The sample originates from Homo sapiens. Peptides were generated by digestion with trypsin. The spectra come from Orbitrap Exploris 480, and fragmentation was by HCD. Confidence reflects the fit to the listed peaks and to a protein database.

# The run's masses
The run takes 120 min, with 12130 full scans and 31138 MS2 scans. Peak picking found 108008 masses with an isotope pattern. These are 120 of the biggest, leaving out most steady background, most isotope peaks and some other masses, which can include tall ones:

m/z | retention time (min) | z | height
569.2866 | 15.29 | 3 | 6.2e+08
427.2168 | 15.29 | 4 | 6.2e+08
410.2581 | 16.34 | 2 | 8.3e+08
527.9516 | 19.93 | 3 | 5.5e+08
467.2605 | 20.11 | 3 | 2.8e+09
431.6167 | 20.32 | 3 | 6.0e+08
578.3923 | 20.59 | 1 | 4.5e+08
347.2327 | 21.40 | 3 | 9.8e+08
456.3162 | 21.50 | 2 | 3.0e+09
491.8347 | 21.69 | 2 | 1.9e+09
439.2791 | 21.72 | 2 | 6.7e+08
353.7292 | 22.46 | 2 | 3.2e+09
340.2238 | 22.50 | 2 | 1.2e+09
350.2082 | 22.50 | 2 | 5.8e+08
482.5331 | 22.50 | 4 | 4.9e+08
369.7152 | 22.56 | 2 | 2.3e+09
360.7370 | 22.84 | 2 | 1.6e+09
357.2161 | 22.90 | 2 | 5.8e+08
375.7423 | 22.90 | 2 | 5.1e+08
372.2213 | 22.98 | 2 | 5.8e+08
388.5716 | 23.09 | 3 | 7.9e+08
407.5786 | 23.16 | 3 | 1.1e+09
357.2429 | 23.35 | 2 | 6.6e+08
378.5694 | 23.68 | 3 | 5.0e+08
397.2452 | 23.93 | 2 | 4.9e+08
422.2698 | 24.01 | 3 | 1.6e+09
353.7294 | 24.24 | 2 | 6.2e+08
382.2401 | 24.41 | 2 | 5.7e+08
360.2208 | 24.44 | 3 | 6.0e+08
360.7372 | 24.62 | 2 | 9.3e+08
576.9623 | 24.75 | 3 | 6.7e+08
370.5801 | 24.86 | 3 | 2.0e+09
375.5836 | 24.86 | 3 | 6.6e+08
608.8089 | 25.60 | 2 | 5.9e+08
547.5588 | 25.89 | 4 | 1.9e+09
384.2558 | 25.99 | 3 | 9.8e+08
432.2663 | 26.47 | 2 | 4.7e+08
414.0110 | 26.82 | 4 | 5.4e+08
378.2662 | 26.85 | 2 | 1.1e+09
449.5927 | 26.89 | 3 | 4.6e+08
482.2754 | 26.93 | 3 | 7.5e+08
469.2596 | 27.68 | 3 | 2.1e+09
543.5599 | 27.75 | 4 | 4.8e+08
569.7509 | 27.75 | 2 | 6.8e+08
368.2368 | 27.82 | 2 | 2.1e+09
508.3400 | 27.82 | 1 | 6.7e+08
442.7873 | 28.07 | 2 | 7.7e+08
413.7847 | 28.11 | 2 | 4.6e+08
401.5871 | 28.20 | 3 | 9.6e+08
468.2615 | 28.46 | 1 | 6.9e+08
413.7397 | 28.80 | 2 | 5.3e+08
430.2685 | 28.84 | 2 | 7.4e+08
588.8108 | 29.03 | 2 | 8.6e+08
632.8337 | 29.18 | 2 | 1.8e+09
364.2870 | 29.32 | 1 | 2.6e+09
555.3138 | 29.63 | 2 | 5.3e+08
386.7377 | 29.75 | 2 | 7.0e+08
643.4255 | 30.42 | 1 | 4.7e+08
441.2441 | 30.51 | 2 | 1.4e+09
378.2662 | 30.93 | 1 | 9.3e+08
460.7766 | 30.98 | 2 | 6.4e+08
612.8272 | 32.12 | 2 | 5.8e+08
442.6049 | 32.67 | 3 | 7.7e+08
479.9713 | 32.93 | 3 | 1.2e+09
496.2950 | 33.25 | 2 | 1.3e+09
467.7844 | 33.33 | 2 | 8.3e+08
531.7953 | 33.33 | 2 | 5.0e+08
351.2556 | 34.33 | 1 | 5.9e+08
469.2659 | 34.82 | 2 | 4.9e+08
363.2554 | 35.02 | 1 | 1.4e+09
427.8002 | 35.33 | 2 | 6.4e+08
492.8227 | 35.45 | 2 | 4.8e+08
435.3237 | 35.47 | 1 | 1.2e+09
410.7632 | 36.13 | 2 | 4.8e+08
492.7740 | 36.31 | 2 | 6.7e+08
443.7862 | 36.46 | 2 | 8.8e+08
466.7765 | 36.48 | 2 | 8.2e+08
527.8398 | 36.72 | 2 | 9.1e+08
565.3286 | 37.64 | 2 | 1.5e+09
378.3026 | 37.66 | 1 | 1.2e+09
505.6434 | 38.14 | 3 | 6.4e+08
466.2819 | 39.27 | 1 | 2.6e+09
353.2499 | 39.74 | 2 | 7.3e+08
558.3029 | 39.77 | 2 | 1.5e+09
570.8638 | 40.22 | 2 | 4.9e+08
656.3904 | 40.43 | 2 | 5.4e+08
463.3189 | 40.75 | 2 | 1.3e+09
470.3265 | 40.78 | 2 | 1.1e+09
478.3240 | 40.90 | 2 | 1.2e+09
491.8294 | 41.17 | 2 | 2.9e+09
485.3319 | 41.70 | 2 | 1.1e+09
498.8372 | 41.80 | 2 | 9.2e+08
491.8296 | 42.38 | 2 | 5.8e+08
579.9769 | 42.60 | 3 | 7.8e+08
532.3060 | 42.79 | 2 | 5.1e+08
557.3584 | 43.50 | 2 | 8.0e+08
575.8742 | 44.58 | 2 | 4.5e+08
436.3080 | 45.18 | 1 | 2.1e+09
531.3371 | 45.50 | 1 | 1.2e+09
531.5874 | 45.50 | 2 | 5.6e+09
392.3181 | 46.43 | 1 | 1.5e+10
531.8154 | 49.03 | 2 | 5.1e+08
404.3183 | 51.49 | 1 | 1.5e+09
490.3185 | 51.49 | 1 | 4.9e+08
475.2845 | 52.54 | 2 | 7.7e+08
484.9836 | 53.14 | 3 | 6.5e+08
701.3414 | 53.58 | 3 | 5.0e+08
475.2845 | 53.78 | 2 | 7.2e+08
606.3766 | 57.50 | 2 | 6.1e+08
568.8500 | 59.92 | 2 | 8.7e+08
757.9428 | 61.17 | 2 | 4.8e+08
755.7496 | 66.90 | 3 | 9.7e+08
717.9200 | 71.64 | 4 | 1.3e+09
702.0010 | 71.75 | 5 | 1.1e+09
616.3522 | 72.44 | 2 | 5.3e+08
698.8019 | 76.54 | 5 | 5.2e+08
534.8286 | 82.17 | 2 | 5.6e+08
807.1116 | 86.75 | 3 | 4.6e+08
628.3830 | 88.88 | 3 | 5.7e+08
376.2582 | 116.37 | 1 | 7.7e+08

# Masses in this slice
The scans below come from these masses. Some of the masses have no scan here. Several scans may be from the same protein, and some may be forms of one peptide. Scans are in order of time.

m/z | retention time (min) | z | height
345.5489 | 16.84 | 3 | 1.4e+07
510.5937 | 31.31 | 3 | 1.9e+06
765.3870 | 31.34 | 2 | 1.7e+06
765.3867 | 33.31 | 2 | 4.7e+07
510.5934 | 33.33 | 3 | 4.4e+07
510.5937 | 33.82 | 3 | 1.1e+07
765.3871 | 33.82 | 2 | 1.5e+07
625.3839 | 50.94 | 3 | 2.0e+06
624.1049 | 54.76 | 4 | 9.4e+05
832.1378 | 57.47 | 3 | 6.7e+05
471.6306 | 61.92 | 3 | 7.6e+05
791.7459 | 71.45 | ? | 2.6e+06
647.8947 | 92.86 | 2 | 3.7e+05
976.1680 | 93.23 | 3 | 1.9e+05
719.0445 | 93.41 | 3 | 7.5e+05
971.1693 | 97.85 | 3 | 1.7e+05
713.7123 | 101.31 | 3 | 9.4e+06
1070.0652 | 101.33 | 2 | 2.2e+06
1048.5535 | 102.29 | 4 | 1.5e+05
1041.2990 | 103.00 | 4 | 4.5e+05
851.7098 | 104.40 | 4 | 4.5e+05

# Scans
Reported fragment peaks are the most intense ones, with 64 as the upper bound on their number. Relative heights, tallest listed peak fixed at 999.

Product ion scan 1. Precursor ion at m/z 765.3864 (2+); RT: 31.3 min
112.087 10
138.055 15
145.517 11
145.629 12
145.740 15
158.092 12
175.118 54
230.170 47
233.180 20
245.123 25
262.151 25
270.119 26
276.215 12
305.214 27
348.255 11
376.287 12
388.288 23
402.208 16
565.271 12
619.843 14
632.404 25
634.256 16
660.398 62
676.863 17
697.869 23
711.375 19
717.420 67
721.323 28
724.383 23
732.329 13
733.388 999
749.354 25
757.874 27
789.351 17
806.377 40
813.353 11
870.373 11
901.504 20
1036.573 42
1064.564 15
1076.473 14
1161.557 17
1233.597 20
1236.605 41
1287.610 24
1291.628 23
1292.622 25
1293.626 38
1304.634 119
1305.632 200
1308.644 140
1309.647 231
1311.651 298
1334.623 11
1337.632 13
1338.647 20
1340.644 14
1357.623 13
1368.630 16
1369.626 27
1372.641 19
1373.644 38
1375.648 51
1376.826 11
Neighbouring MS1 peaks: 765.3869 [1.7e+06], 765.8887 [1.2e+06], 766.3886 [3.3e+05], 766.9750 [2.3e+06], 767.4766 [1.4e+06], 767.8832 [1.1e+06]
Candidate peptides:
- (+42.01)-ANK(+304.21)GPSYGM(+15.99)SR	probable, 90%
From: Transgelin (TAGLN, Q01995)
Ion assignments: y1 (175.118), y2 (262.151), y7 (813.353), y8 (870.373), b3 (660.398), b4 (717.420), b6 (901.504), b7 (1064.564), y1-17 (158.092), y2-17 (245.123), y4-64 (402.208), y5-64 (565.271), y7-64 (749.354), y8-64 (806.377), b10-18 (1337.632), a3 (632.404), a7 (1036.573), prec-64^2 (733.388), imm R-17 (112.087), cleaved tag (305.214), b10-18 M+1 (1338.647)

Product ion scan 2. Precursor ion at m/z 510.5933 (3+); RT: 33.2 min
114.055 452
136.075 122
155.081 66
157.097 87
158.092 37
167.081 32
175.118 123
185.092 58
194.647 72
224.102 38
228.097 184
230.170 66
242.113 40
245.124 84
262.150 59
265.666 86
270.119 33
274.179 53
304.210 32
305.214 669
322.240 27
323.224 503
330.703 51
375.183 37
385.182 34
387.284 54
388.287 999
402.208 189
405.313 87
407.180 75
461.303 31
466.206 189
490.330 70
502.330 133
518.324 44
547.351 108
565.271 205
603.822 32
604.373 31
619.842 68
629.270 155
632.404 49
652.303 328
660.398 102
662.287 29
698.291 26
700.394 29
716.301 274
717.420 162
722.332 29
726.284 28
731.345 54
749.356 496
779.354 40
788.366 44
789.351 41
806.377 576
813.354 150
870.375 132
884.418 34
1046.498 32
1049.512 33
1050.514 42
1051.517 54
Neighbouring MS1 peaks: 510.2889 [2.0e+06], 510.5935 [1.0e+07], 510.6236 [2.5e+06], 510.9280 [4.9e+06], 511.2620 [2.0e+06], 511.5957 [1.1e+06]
Same neutral mass as scan 1, in a different charge state, but 2 min later. Shared peaks include scan 1's b3, b4, y1, y2, y7 and y8.
Candidate peptides:
- (+42.01)-ANK(+304.21)GPSYGM(+15.99)SR	secure, 99%
From: Transgelin (TAGLN, Q01995)
Ion assignments: y1 (175.118), y2 (262.150), y4 (466.206), y5 (629.270), y6 (716.301), y7 (813.354), y7^2 (407.180), y8 (870.375), b1 (114.055), b2 (228.097), b3 (660.398), b3^2 (330.703), b4 (717.420), y1-17 (158.092), y2-17 (245.124), y4-64 (402.208), y5-64 (565.271), y6-64 (652.303), y6-18 (698.291), y7-64 (749.356), y7-64^2 (375.183), y8-64 (806.377), b4-17 (700.394), a3 (632.404), internal GPS-18 (224.102), internal GPS (242.113), internal NK(+304.21)G (604.373), imm Y (136.075), cleaved tag (305.214)

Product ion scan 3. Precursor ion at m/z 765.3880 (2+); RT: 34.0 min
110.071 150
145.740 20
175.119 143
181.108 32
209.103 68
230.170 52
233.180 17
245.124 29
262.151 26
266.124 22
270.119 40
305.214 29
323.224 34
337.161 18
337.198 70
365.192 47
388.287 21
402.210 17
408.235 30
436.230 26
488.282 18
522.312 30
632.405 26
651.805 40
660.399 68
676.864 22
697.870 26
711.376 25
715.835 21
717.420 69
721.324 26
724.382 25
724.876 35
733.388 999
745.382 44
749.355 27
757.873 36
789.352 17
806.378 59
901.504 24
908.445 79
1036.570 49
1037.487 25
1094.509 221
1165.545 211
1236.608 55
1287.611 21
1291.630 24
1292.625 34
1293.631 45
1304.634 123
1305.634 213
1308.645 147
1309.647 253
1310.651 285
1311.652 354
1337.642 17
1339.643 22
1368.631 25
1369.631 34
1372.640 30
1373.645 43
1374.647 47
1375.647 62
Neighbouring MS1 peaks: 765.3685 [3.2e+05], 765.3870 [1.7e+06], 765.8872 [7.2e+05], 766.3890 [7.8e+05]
The same precursor as scan 1, but 3 min later. Recurring here: scan 1's b3, b4, b6, y1 and y2.
Candidate peptides:
- (+42.01)-ANK(+304.21)GPSYGM(+15.99)SR	probable, 90%
From: Transgelin (TAGLN, Q01995)
Ion assignments: y1 (175.119), y2 (262.151), b3 (660.399), b4 (717.420), b6 (901.504), y2-17 (245.124), y4-64 (402.210), y7-64 (749.355), y8-64 (806.378), b10-18 (1337.642), a3 (632.405), prec-64^2 (733.388), cleaved tag (305.214)

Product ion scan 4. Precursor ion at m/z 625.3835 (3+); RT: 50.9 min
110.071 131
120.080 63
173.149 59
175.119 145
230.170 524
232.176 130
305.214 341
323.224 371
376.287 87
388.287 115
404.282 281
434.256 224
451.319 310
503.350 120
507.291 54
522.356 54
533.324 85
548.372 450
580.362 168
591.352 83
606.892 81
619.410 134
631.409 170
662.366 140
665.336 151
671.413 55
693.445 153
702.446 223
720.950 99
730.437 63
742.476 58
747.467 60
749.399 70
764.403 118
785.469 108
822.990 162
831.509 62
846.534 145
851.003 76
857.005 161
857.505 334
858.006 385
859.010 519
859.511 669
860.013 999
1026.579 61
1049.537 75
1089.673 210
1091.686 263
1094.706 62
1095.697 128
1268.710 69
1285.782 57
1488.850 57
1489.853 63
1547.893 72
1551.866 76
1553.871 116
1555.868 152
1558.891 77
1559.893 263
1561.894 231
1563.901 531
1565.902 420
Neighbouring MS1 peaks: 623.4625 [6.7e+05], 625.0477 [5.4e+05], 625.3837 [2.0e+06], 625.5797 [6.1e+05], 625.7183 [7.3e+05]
Candidate peptides:
- (+304.21)-EVQ(+0.98)SK(+304.21)IEK(+304.21)	probable, 90%
From: Transgelin (TAGLN, Q01995)
Ion assignments: y1 (451.319), y2 (580.362), y3 (693.445), y5^2 (606.892), y6^2 (671.413), y7^2 (720.950), b1 (434.256), b2 (533.324), b3 (662.366), b4 (749.399), b5^2 (591.352), cleaved tag (305.214)

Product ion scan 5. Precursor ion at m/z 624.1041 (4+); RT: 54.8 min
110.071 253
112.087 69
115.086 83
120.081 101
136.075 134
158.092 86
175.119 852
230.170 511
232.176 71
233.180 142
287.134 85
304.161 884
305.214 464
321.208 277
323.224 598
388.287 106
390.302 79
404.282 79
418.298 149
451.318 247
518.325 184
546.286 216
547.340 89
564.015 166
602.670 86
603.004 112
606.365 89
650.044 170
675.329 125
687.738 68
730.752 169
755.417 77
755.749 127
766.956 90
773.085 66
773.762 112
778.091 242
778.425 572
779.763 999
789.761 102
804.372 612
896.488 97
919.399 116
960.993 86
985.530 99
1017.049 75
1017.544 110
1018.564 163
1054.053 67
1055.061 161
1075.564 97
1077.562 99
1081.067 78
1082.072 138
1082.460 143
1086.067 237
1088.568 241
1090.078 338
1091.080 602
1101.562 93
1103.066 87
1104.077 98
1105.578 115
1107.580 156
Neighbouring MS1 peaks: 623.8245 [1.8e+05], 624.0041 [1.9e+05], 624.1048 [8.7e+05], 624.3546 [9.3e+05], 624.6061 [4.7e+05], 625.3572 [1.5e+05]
Candidate peptides:
- (+304.21)-IEK(+304.21)K(+304.21)YDEELEER	secure, 99%
From: Transgelin (TAGLN, Q01995)
Ion assignments: y1 (175.119), y2 (304.161), y4 (546.286), y5 (675.329), y6 (804.372), y7 (919.399), y8 (1082.460), b1 (418.298), b2 (547.340), b6^3 (564.015), b8^3 (650.044), b9^3 (687.738), b10^3 (730.752), b11^3 (773.762), y1-17 (158.092), y2-17 (287.134), a1 (390.302), imm R-17 (112.087), imm Y (136.075), cleaved tag (305.214)

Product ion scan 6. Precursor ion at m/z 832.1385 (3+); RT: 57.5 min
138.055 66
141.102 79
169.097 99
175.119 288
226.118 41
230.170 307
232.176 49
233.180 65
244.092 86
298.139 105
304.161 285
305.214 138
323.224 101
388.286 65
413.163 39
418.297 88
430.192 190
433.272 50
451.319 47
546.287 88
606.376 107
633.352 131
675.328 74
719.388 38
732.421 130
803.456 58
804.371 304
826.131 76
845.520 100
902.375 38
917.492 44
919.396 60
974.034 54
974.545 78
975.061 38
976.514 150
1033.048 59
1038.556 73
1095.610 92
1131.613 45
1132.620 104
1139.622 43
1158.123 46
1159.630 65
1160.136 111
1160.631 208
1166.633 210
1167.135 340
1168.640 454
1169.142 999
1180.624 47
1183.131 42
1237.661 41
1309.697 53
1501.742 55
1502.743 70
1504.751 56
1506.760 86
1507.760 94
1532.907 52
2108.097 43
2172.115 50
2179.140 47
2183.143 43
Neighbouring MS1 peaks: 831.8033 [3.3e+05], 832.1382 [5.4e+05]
Candidate peptides:
- (+304.21)-IEK(+304.21)K(+304.21)YDEELEER at M+1	secure, 99%
From: Transgelin (TAGLN, Q01995)
Ion assignments: y1 (175.119), y2 (304.161), y4 (546.287), y5 (675.328), y6 (804.371), y7 (919.396), y10^2 (974.034), y11^2 (1038.556), b1 (418.297), b6^2 (845.520), b11^2 (1160.136), y7-17 (902.375), prec-17^3 (826.131), cleaved tag (305.214), b11^2 M+1 (1160.631)

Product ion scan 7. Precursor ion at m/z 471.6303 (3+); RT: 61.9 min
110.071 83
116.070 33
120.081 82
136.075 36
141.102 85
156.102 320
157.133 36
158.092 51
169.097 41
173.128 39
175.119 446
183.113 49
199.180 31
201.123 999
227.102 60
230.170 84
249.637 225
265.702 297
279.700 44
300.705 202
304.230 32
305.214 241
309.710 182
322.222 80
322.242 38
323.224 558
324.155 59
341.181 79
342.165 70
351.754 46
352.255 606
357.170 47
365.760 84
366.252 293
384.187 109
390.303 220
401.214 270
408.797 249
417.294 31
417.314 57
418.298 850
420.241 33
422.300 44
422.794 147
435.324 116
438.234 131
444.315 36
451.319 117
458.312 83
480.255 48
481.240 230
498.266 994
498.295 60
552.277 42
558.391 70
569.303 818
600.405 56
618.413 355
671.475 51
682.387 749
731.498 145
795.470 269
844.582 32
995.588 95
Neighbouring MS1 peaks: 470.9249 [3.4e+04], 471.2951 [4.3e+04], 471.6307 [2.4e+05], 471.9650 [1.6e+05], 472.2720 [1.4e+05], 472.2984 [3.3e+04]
Candidate peptides:
- (+304.21)-LTVLC(+57.02)AK(+304.21)	favoured, 80%
From: E3 ubiquitin-protein ligase SMURF1 (SMURF1, Q9HCE7) (or a close relative), if the peptide is right
Ion assignments: y1 (451.319), y3 (682.387), y4 (795.470), y6 (995.588), y6^2 (498.295), b1 (418.298), b3 (618.413), b4 (731.498), b3-18 (600.405), a1 (390.303), cleaved tag (305.214)

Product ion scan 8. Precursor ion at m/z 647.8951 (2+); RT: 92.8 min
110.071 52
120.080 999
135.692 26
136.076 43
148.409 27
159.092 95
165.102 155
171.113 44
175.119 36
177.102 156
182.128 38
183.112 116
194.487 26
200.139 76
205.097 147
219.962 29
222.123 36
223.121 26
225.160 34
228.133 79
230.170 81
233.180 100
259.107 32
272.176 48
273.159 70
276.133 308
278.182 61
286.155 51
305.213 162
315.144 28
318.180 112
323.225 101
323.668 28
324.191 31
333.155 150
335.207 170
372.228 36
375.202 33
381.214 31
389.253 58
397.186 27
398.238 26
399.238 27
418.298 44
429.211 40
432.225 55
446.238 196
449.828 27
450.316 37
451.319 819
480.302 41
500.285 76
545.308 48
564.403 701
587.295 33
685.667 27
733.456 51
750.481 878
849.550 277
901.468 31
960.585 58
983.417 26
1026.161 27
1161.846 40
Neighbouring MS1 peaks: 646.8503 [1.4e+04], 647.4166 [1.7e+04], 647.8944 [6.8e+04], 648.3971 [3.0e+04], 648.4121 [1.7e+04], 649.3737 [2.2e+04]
Candidate peptides:
- LGFQVWLK(+304.21)	secure, 99%
From: Transgelin (TAGLN, Q01995)
Ion assignments: y1 (451.319), y2 (564.403), y3 (750.481), y4 (849.550), b2 (171.113), b3 (318.180), b4 (446.238), b5 (545.308), y3-17 (733.456), y5-17 (960.585), b4-17 (429.211), internal GF-28 (177.102), internal QV-28 (200.139), internal GF (205.097), internal QV (228.133), internal FQ (276.133), internal VW (286.155), internal GFQ (333.155), internal FQV (375.202), internal VWL (399.238), internal GFQV (432.225), imm F (120.080), imm W (159.092), cleaved tag (305.213)

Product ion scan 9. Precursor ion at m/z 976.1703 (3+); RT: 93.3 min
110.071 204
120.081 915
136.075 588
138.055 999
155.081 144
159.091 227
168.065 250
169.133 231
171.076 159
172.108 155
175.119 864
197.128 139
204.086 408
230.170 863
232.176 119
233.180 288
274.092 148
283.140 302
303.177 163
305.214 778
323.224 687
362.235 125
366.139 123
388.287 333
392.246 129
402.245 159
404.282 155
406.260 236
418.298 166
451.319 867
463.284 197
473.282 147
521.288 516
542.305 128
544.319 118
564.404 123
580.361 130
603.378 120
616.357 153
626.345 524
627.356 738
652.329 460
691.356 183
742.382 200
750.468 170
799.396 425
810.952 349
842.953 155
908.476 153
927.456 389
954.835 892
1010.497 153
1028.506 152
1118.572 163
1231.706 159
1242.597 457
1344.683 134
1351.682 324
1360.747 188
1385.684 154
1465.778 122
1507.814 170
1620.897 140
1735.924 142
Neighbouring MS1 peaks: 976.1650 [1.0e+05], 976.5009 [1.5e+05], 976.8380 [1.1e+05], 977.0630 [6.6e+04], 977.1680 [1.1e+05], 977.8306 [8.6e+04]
Candidate peptides:
- (+304.21)-TDMFQTVDLFEGK(+304.21)DM(+15.99)AAVQR	secure, 99%
From: Transgelin (TAGLN, Q01995)
Ion assignments: y1 (175.119), y2 (303.177), y3 (402.245), y4 (473.282), y5 (544.319), y6 (691.356), y12^2 (842.953), b1 (406.260), b2 (521.288), b3 (652.329), b4 (799.396), b5 (927.456), b6 (1028.506), b8 (1242.597), b14^2 (1118.572), y6-64 (627.356), y7-64 (742.382), y9-64 (1231.706), y10-64 (1360.747), y11-64 (1507.814), y12-64 (1620.897), y12-64^2 (810.952), y13-64 (1735.924), b6-18 (1010.497), prec-64^3 (954.835), imm F (120.081), cleaved tag (305.214)

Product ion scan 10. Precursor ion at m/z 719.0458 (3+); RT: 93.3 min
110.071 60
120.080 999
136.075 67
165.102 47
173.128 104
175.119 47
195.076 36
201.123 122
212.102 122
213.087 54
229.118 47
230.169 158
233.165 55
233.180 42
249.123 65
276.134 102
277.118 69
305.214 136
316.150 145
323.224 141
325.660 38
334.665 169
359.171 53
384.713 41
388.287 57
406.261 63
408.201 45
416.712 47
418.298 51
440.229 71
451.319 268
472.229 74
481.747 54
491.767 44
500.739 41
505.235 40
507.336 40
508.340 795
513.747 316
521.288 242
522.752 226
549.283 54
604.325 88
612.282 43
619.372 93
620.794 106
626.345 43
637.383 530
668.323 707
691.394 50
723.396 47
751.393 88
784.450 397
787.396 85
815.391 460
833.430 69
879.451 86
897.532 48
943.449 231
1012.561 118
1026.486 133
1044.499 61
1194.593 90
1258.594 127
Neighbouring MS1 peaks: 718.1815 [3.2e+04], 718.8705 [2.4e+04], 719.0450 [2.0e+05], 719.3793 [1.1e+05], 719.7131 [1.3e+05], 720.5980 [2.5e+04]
Candidate peptides:
- (+304.21)-TDM(+15.99)FQTVDLFEGK(+304.21)	secure, 99%
From: Transgelin (TAGLN, Q01995)
Ion assignments: y1 (451.319), y2 (508.340), y3 (637.383), y4 (784.450), y5 (897.532), y6 (1012.561), b1 (406.261), b2 (521.288), b3 (668.323), b4 (815.391), b5 (943.449), b6 (1044.499), b8 (1258.594), y3-18 (619.372), b3-64 (604.325), b4-64 (751.393), b5-64 (879.451), b6-18 (1026.486), b8-64 (1194.593), a4 (787.396), internal TV-28 (173.128), internal TV (201.123), internal DL (229.118), internal FE-28 (249.123), internal FQ (276.134), internal FE (277.118), internal TVD (316.150), imm F (120.080), cleaved tag (305.214)

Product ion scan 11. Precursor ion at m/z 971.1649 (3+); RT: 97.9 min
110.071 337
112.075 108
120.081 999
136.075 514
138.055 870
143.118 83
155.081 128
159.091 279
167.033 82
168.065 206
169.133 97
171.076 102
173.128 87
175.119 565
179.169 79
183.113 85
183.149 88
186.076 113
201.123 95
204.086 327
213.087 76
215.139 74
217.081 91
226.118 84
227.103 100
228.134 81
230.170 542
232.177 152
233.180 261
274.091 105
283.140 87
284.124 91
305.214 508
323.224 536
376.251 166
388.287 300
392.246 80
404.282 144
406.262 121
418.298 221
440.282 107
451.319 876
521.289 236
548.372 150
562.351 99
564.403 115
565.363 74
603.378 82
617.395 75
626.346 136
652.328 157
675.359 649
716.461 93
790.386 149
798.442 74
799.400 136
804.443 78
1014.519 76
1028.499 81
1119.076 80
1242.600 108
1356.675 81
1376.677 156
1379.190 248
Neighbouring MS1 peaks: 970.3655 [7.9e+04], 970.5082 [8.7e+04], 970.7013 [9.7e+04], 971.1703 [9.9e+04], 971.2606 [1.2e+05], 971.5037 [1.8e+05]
Candidate peptides:
- (+304.21)-TDMFQTVDLFEGK(+304.21)DMAAVQR at M+1	favoured, 80%
- (+304.21)-TDMFQ(+0.98)TVDLFEGK(+304.21)DMAAVQR	outside chance, 5%
Either deamidation, or the instrument picked a heavier isotope.
From: Transgelin (TAGLN, Q01995)
Ion assignments, assuming the first: y1 (175.119), y6 (675.359), y7 (790.386), b1 (406.262), b2 (521.289), b3 (652.328), b4 (799.400), b6 (1028.499), b8 (1242.600), imm F (120.081), cleaved tag (305.214)

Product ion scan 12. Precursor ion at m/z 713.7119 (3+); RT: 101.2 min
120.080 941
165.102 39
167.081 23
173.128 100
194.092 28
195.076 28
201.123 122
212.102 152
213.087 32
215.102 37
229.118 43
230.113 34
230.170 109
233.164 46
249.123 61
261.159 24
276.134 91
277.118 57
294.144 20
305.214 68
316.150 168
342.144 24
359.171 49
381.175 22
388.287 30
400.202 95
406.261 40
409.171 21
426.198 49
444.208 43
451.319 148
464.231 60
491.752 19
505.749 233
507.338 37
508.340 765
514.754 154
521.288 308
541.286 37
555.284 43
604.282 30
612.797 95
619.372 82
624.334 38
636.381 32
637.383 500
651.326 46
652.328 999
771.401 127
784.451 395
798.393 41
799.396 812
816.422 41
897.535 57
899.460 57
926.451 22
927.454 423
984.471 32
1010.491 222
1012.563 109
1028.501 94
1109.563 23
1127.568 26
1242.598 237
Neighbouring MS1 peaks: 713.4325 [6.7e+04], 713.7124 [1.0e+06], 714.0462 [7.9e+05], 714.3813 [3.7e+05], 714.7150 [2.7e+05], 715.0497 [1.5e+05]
Against scan 10, the neutral mass is about 16.00 Da lighter. Shared peaks include scan 10's b1, b2, y1, y2, y3, y4, y5 and y6. Moved by the same mass: scan 10's b3 to 652.328, b4 to 799.396, b5 to 927.454, b6 to 1028.501, b8 to 1242.598.
Candidate peptides:
- (+304.21)-TDMFQTVDLFEGK(+304.21)	secure, 99%
From: Transgelin (TAGLN, Q01995)
Ion assignments: y1 (451.319), y2 (508.340), y3 (637.383), y4 (784.451), y5 (897.535), y6 (1012.563), b1 (406.261), b2 (521.288), b3 (652.328), b4 (799.396), b5 (927.454), b6 (1028.501), b7 (1127.568), b8 (1242.598), y3-18 (619.372), b6-18 (1010.491), b7-18 (1109.563), a3 (624.334), a4 (771.401), a5 (899.460), internal TV-28 (173.128), internal TV (201.123), internal QT-18 (212.102), internal VD (215.102), internal DL (229.118), internal QT (230.113), internal LF-28 (233.164), internal FE-28 (249.123), internal LF (261.159), internal FQ (276.134), internal FE (277.118), internal TVD (316.150), internal QTVD (444.208), imm F (120.080), cleaved tag (305.214)

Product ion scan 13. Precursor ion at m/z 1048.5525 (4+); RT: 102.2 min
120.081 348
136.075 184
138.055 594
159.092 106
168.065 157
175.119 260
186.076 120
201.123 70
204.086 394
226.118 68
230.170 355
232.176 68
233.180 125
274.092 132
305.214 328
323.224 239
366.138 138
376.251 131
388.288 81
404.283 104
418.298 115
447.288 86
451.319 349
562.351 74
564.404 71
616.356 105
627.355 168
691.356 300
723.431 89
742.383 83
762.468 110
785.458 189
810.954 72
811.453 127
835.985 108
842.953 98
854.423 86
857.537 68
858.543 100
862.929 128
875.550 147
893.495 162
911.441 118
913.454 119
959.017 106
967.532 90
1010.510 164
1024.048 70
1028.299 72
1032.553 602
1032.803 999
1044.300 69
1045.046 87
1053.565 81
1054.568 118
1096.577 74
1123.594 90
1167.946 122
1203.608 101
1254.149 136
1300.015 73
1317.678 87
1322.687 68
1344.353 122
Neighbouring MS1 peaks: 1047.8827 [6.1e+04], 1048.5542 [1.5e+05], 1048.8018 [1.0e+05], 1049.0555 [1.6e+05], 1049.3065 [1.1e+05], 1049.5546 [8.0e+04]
Candidate peptides: none found

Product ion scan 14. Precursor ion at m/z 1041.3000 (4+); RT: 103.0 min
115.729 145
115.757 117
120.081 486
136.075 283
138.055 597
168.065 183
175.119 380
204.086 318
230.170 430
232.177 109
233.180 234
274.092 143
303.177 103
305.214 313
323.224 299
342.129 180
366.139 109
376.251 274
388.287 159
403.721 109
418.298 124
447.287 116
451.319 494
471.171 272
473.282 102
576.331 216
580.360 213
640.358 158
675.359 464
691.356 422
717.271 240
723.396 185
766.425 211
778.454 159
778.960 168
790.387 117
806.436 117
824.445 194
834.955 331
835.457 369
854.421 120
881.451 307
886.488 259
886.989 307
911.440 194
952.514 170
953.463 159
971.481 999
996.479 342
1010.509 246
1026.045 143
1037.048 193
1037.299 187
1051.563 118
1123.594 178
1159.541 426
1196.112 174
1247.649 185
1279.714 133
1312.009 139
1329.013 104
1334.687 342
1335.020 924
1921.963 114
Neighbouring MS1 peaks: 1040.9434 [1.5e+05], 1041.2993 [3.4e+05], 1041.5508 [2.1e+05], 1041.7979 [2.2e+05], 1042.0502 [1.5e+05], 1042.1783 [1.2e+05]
Candidate peptides:
- (+304.21)-AAEDYGVIK(+304.21)TDMFQTVDLFEGK(+304.21)DMAAVQR at M+1	probable, 90%
From: Transgelin (TAGLN, Q01995)
Ion assignments: y1 (175.119), y2 (303.177), y4 (473.282), y6 (675.359), y7 (790.387), y9 (1279.714), y9^2 (640.358), y12^2 (834.955), b1 (376.251), b2 (447.287), b3 (576.331), b4 (691.356), b5 (854.421), b6 (911.440), b7 (1010.509), b8 (1123.594), b9^2 (778.454), b11^2 (886.488), imm F (120.081), imm Y (136.075), cleaved tag (305.214), b9^2 M+1 (778.960), y12^2 M+1 (835.457), b11^2 M+1 (886.989)

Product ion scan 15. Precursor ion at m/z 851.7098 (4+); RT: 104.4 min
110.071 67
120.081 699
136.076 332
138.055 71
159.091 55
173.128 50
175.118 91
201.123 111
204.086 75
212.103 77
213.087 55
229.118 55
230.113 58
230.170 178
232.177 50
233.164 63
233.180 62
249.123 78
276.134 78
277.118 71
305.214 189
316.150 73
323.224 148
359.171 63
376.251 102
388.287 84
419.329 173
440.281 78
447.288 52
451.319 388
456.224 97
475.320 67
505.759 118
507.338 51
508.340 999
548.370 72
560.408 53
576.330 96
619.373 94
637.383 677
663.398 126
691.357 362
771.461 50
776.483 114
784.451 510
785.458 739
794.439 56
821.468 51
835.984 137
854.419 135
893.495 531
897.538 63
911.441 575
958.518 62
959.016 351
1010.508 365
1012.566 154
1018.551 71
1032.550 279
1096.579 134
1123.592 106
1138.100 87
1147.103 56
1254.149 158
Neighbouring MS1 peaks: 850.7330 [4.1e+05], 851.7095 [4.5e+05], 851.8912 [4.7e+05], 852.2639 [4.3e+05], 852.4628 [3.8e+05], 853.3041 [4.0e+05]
Candidate peptides: no peptide assigned

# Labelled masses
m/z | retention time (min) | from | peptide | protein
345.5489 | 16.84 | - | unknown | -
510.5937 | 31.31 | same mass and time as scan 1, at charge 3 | (+42.01)-ANK(+304.21)GPSYGM(+15.99)SR | TAGLN
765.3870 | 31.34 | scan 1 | (+42.01)-ANK(+304.21)GPSYGM(+15.99)SR | TAGLN
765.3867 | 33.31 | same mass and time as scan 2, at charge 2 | (+42.01)-ANK(+304.21)GPSYGM(+15.99)SR | TAGLN
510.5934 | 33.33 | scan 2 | (+42.01)-ANK(+304.21)GPSYGM(+15.99)SR | TAGLN
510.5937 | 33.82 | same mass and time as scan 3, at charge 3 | (+42.01)-ANK(+304.21)GPSYGM(+15.99)SR | TAGLN
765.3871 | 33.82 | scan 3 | (+42.01)-ANK(+304.21)GPSYGM(+15.99)SR | TAGLN
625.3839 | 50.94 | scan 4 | (+304.21)-EVQ(+0.98)SK(+304.21)IEK(+304.21) | TAGLN
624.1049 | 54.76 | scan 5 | (+304.21)-IEK(+304.21)K(+304.21)YDEELEER | TAGLN
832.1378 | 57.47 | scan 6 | (+304.21)-IEK(+304.21)K(+304.21)YDEELEER at M+1 | TAGLN
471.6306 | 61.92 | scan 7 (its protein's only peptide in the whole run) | (+304.21)-LTVLC(+57.02)AK(+304.21) (uncertain) | SMURF1 (or a close relative), if the peptide is right (rests on one peptide)
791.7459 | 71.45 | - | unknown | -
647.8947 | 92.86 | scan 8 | LGFQVWLK(+304.21) | TAGLN
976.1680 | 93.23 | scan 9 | (+304.21)-TDMFQTVDLFEGK(+304.21)DM(+15.99)AAVQR | TAGLN
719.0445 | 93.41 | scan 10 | (+304.21)-TDM(+15.99)FQTVDLFEGK(+304.21) | TAGLN
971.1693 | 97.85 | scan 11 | (+304.21)-TDMFQTVDLFEGK(+304.21)DMAAVQR at M+1 (uncertain) | TAGLN
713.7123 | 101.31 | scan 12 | (+304.21)-TDMFQTVDLFEGK(+304.21) | TAGLN
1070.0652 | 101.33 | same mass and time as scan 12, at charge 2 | (+304.21)-TDMFQTVDLFEGK(+304.21) | TAGLN
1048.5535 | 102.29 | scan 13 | unknown | -
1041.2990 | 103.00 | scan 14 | (+304.21)-AAEDYGVIK(+304.21)TDMFQTVDLFEGK(+304.21)DMAAVQR at M+1 | TAGLN
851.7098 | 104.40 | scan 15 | unknown | -

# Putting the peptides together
- Scans 1, 2, 3, 4, 5, 6, 8, 9, 10, 11, 12 and 14: 7 peptides of Transgelin (TAGLN, Q01995). These scans cover residues 2-29, 50-57 and 100-128 of its 201 residues.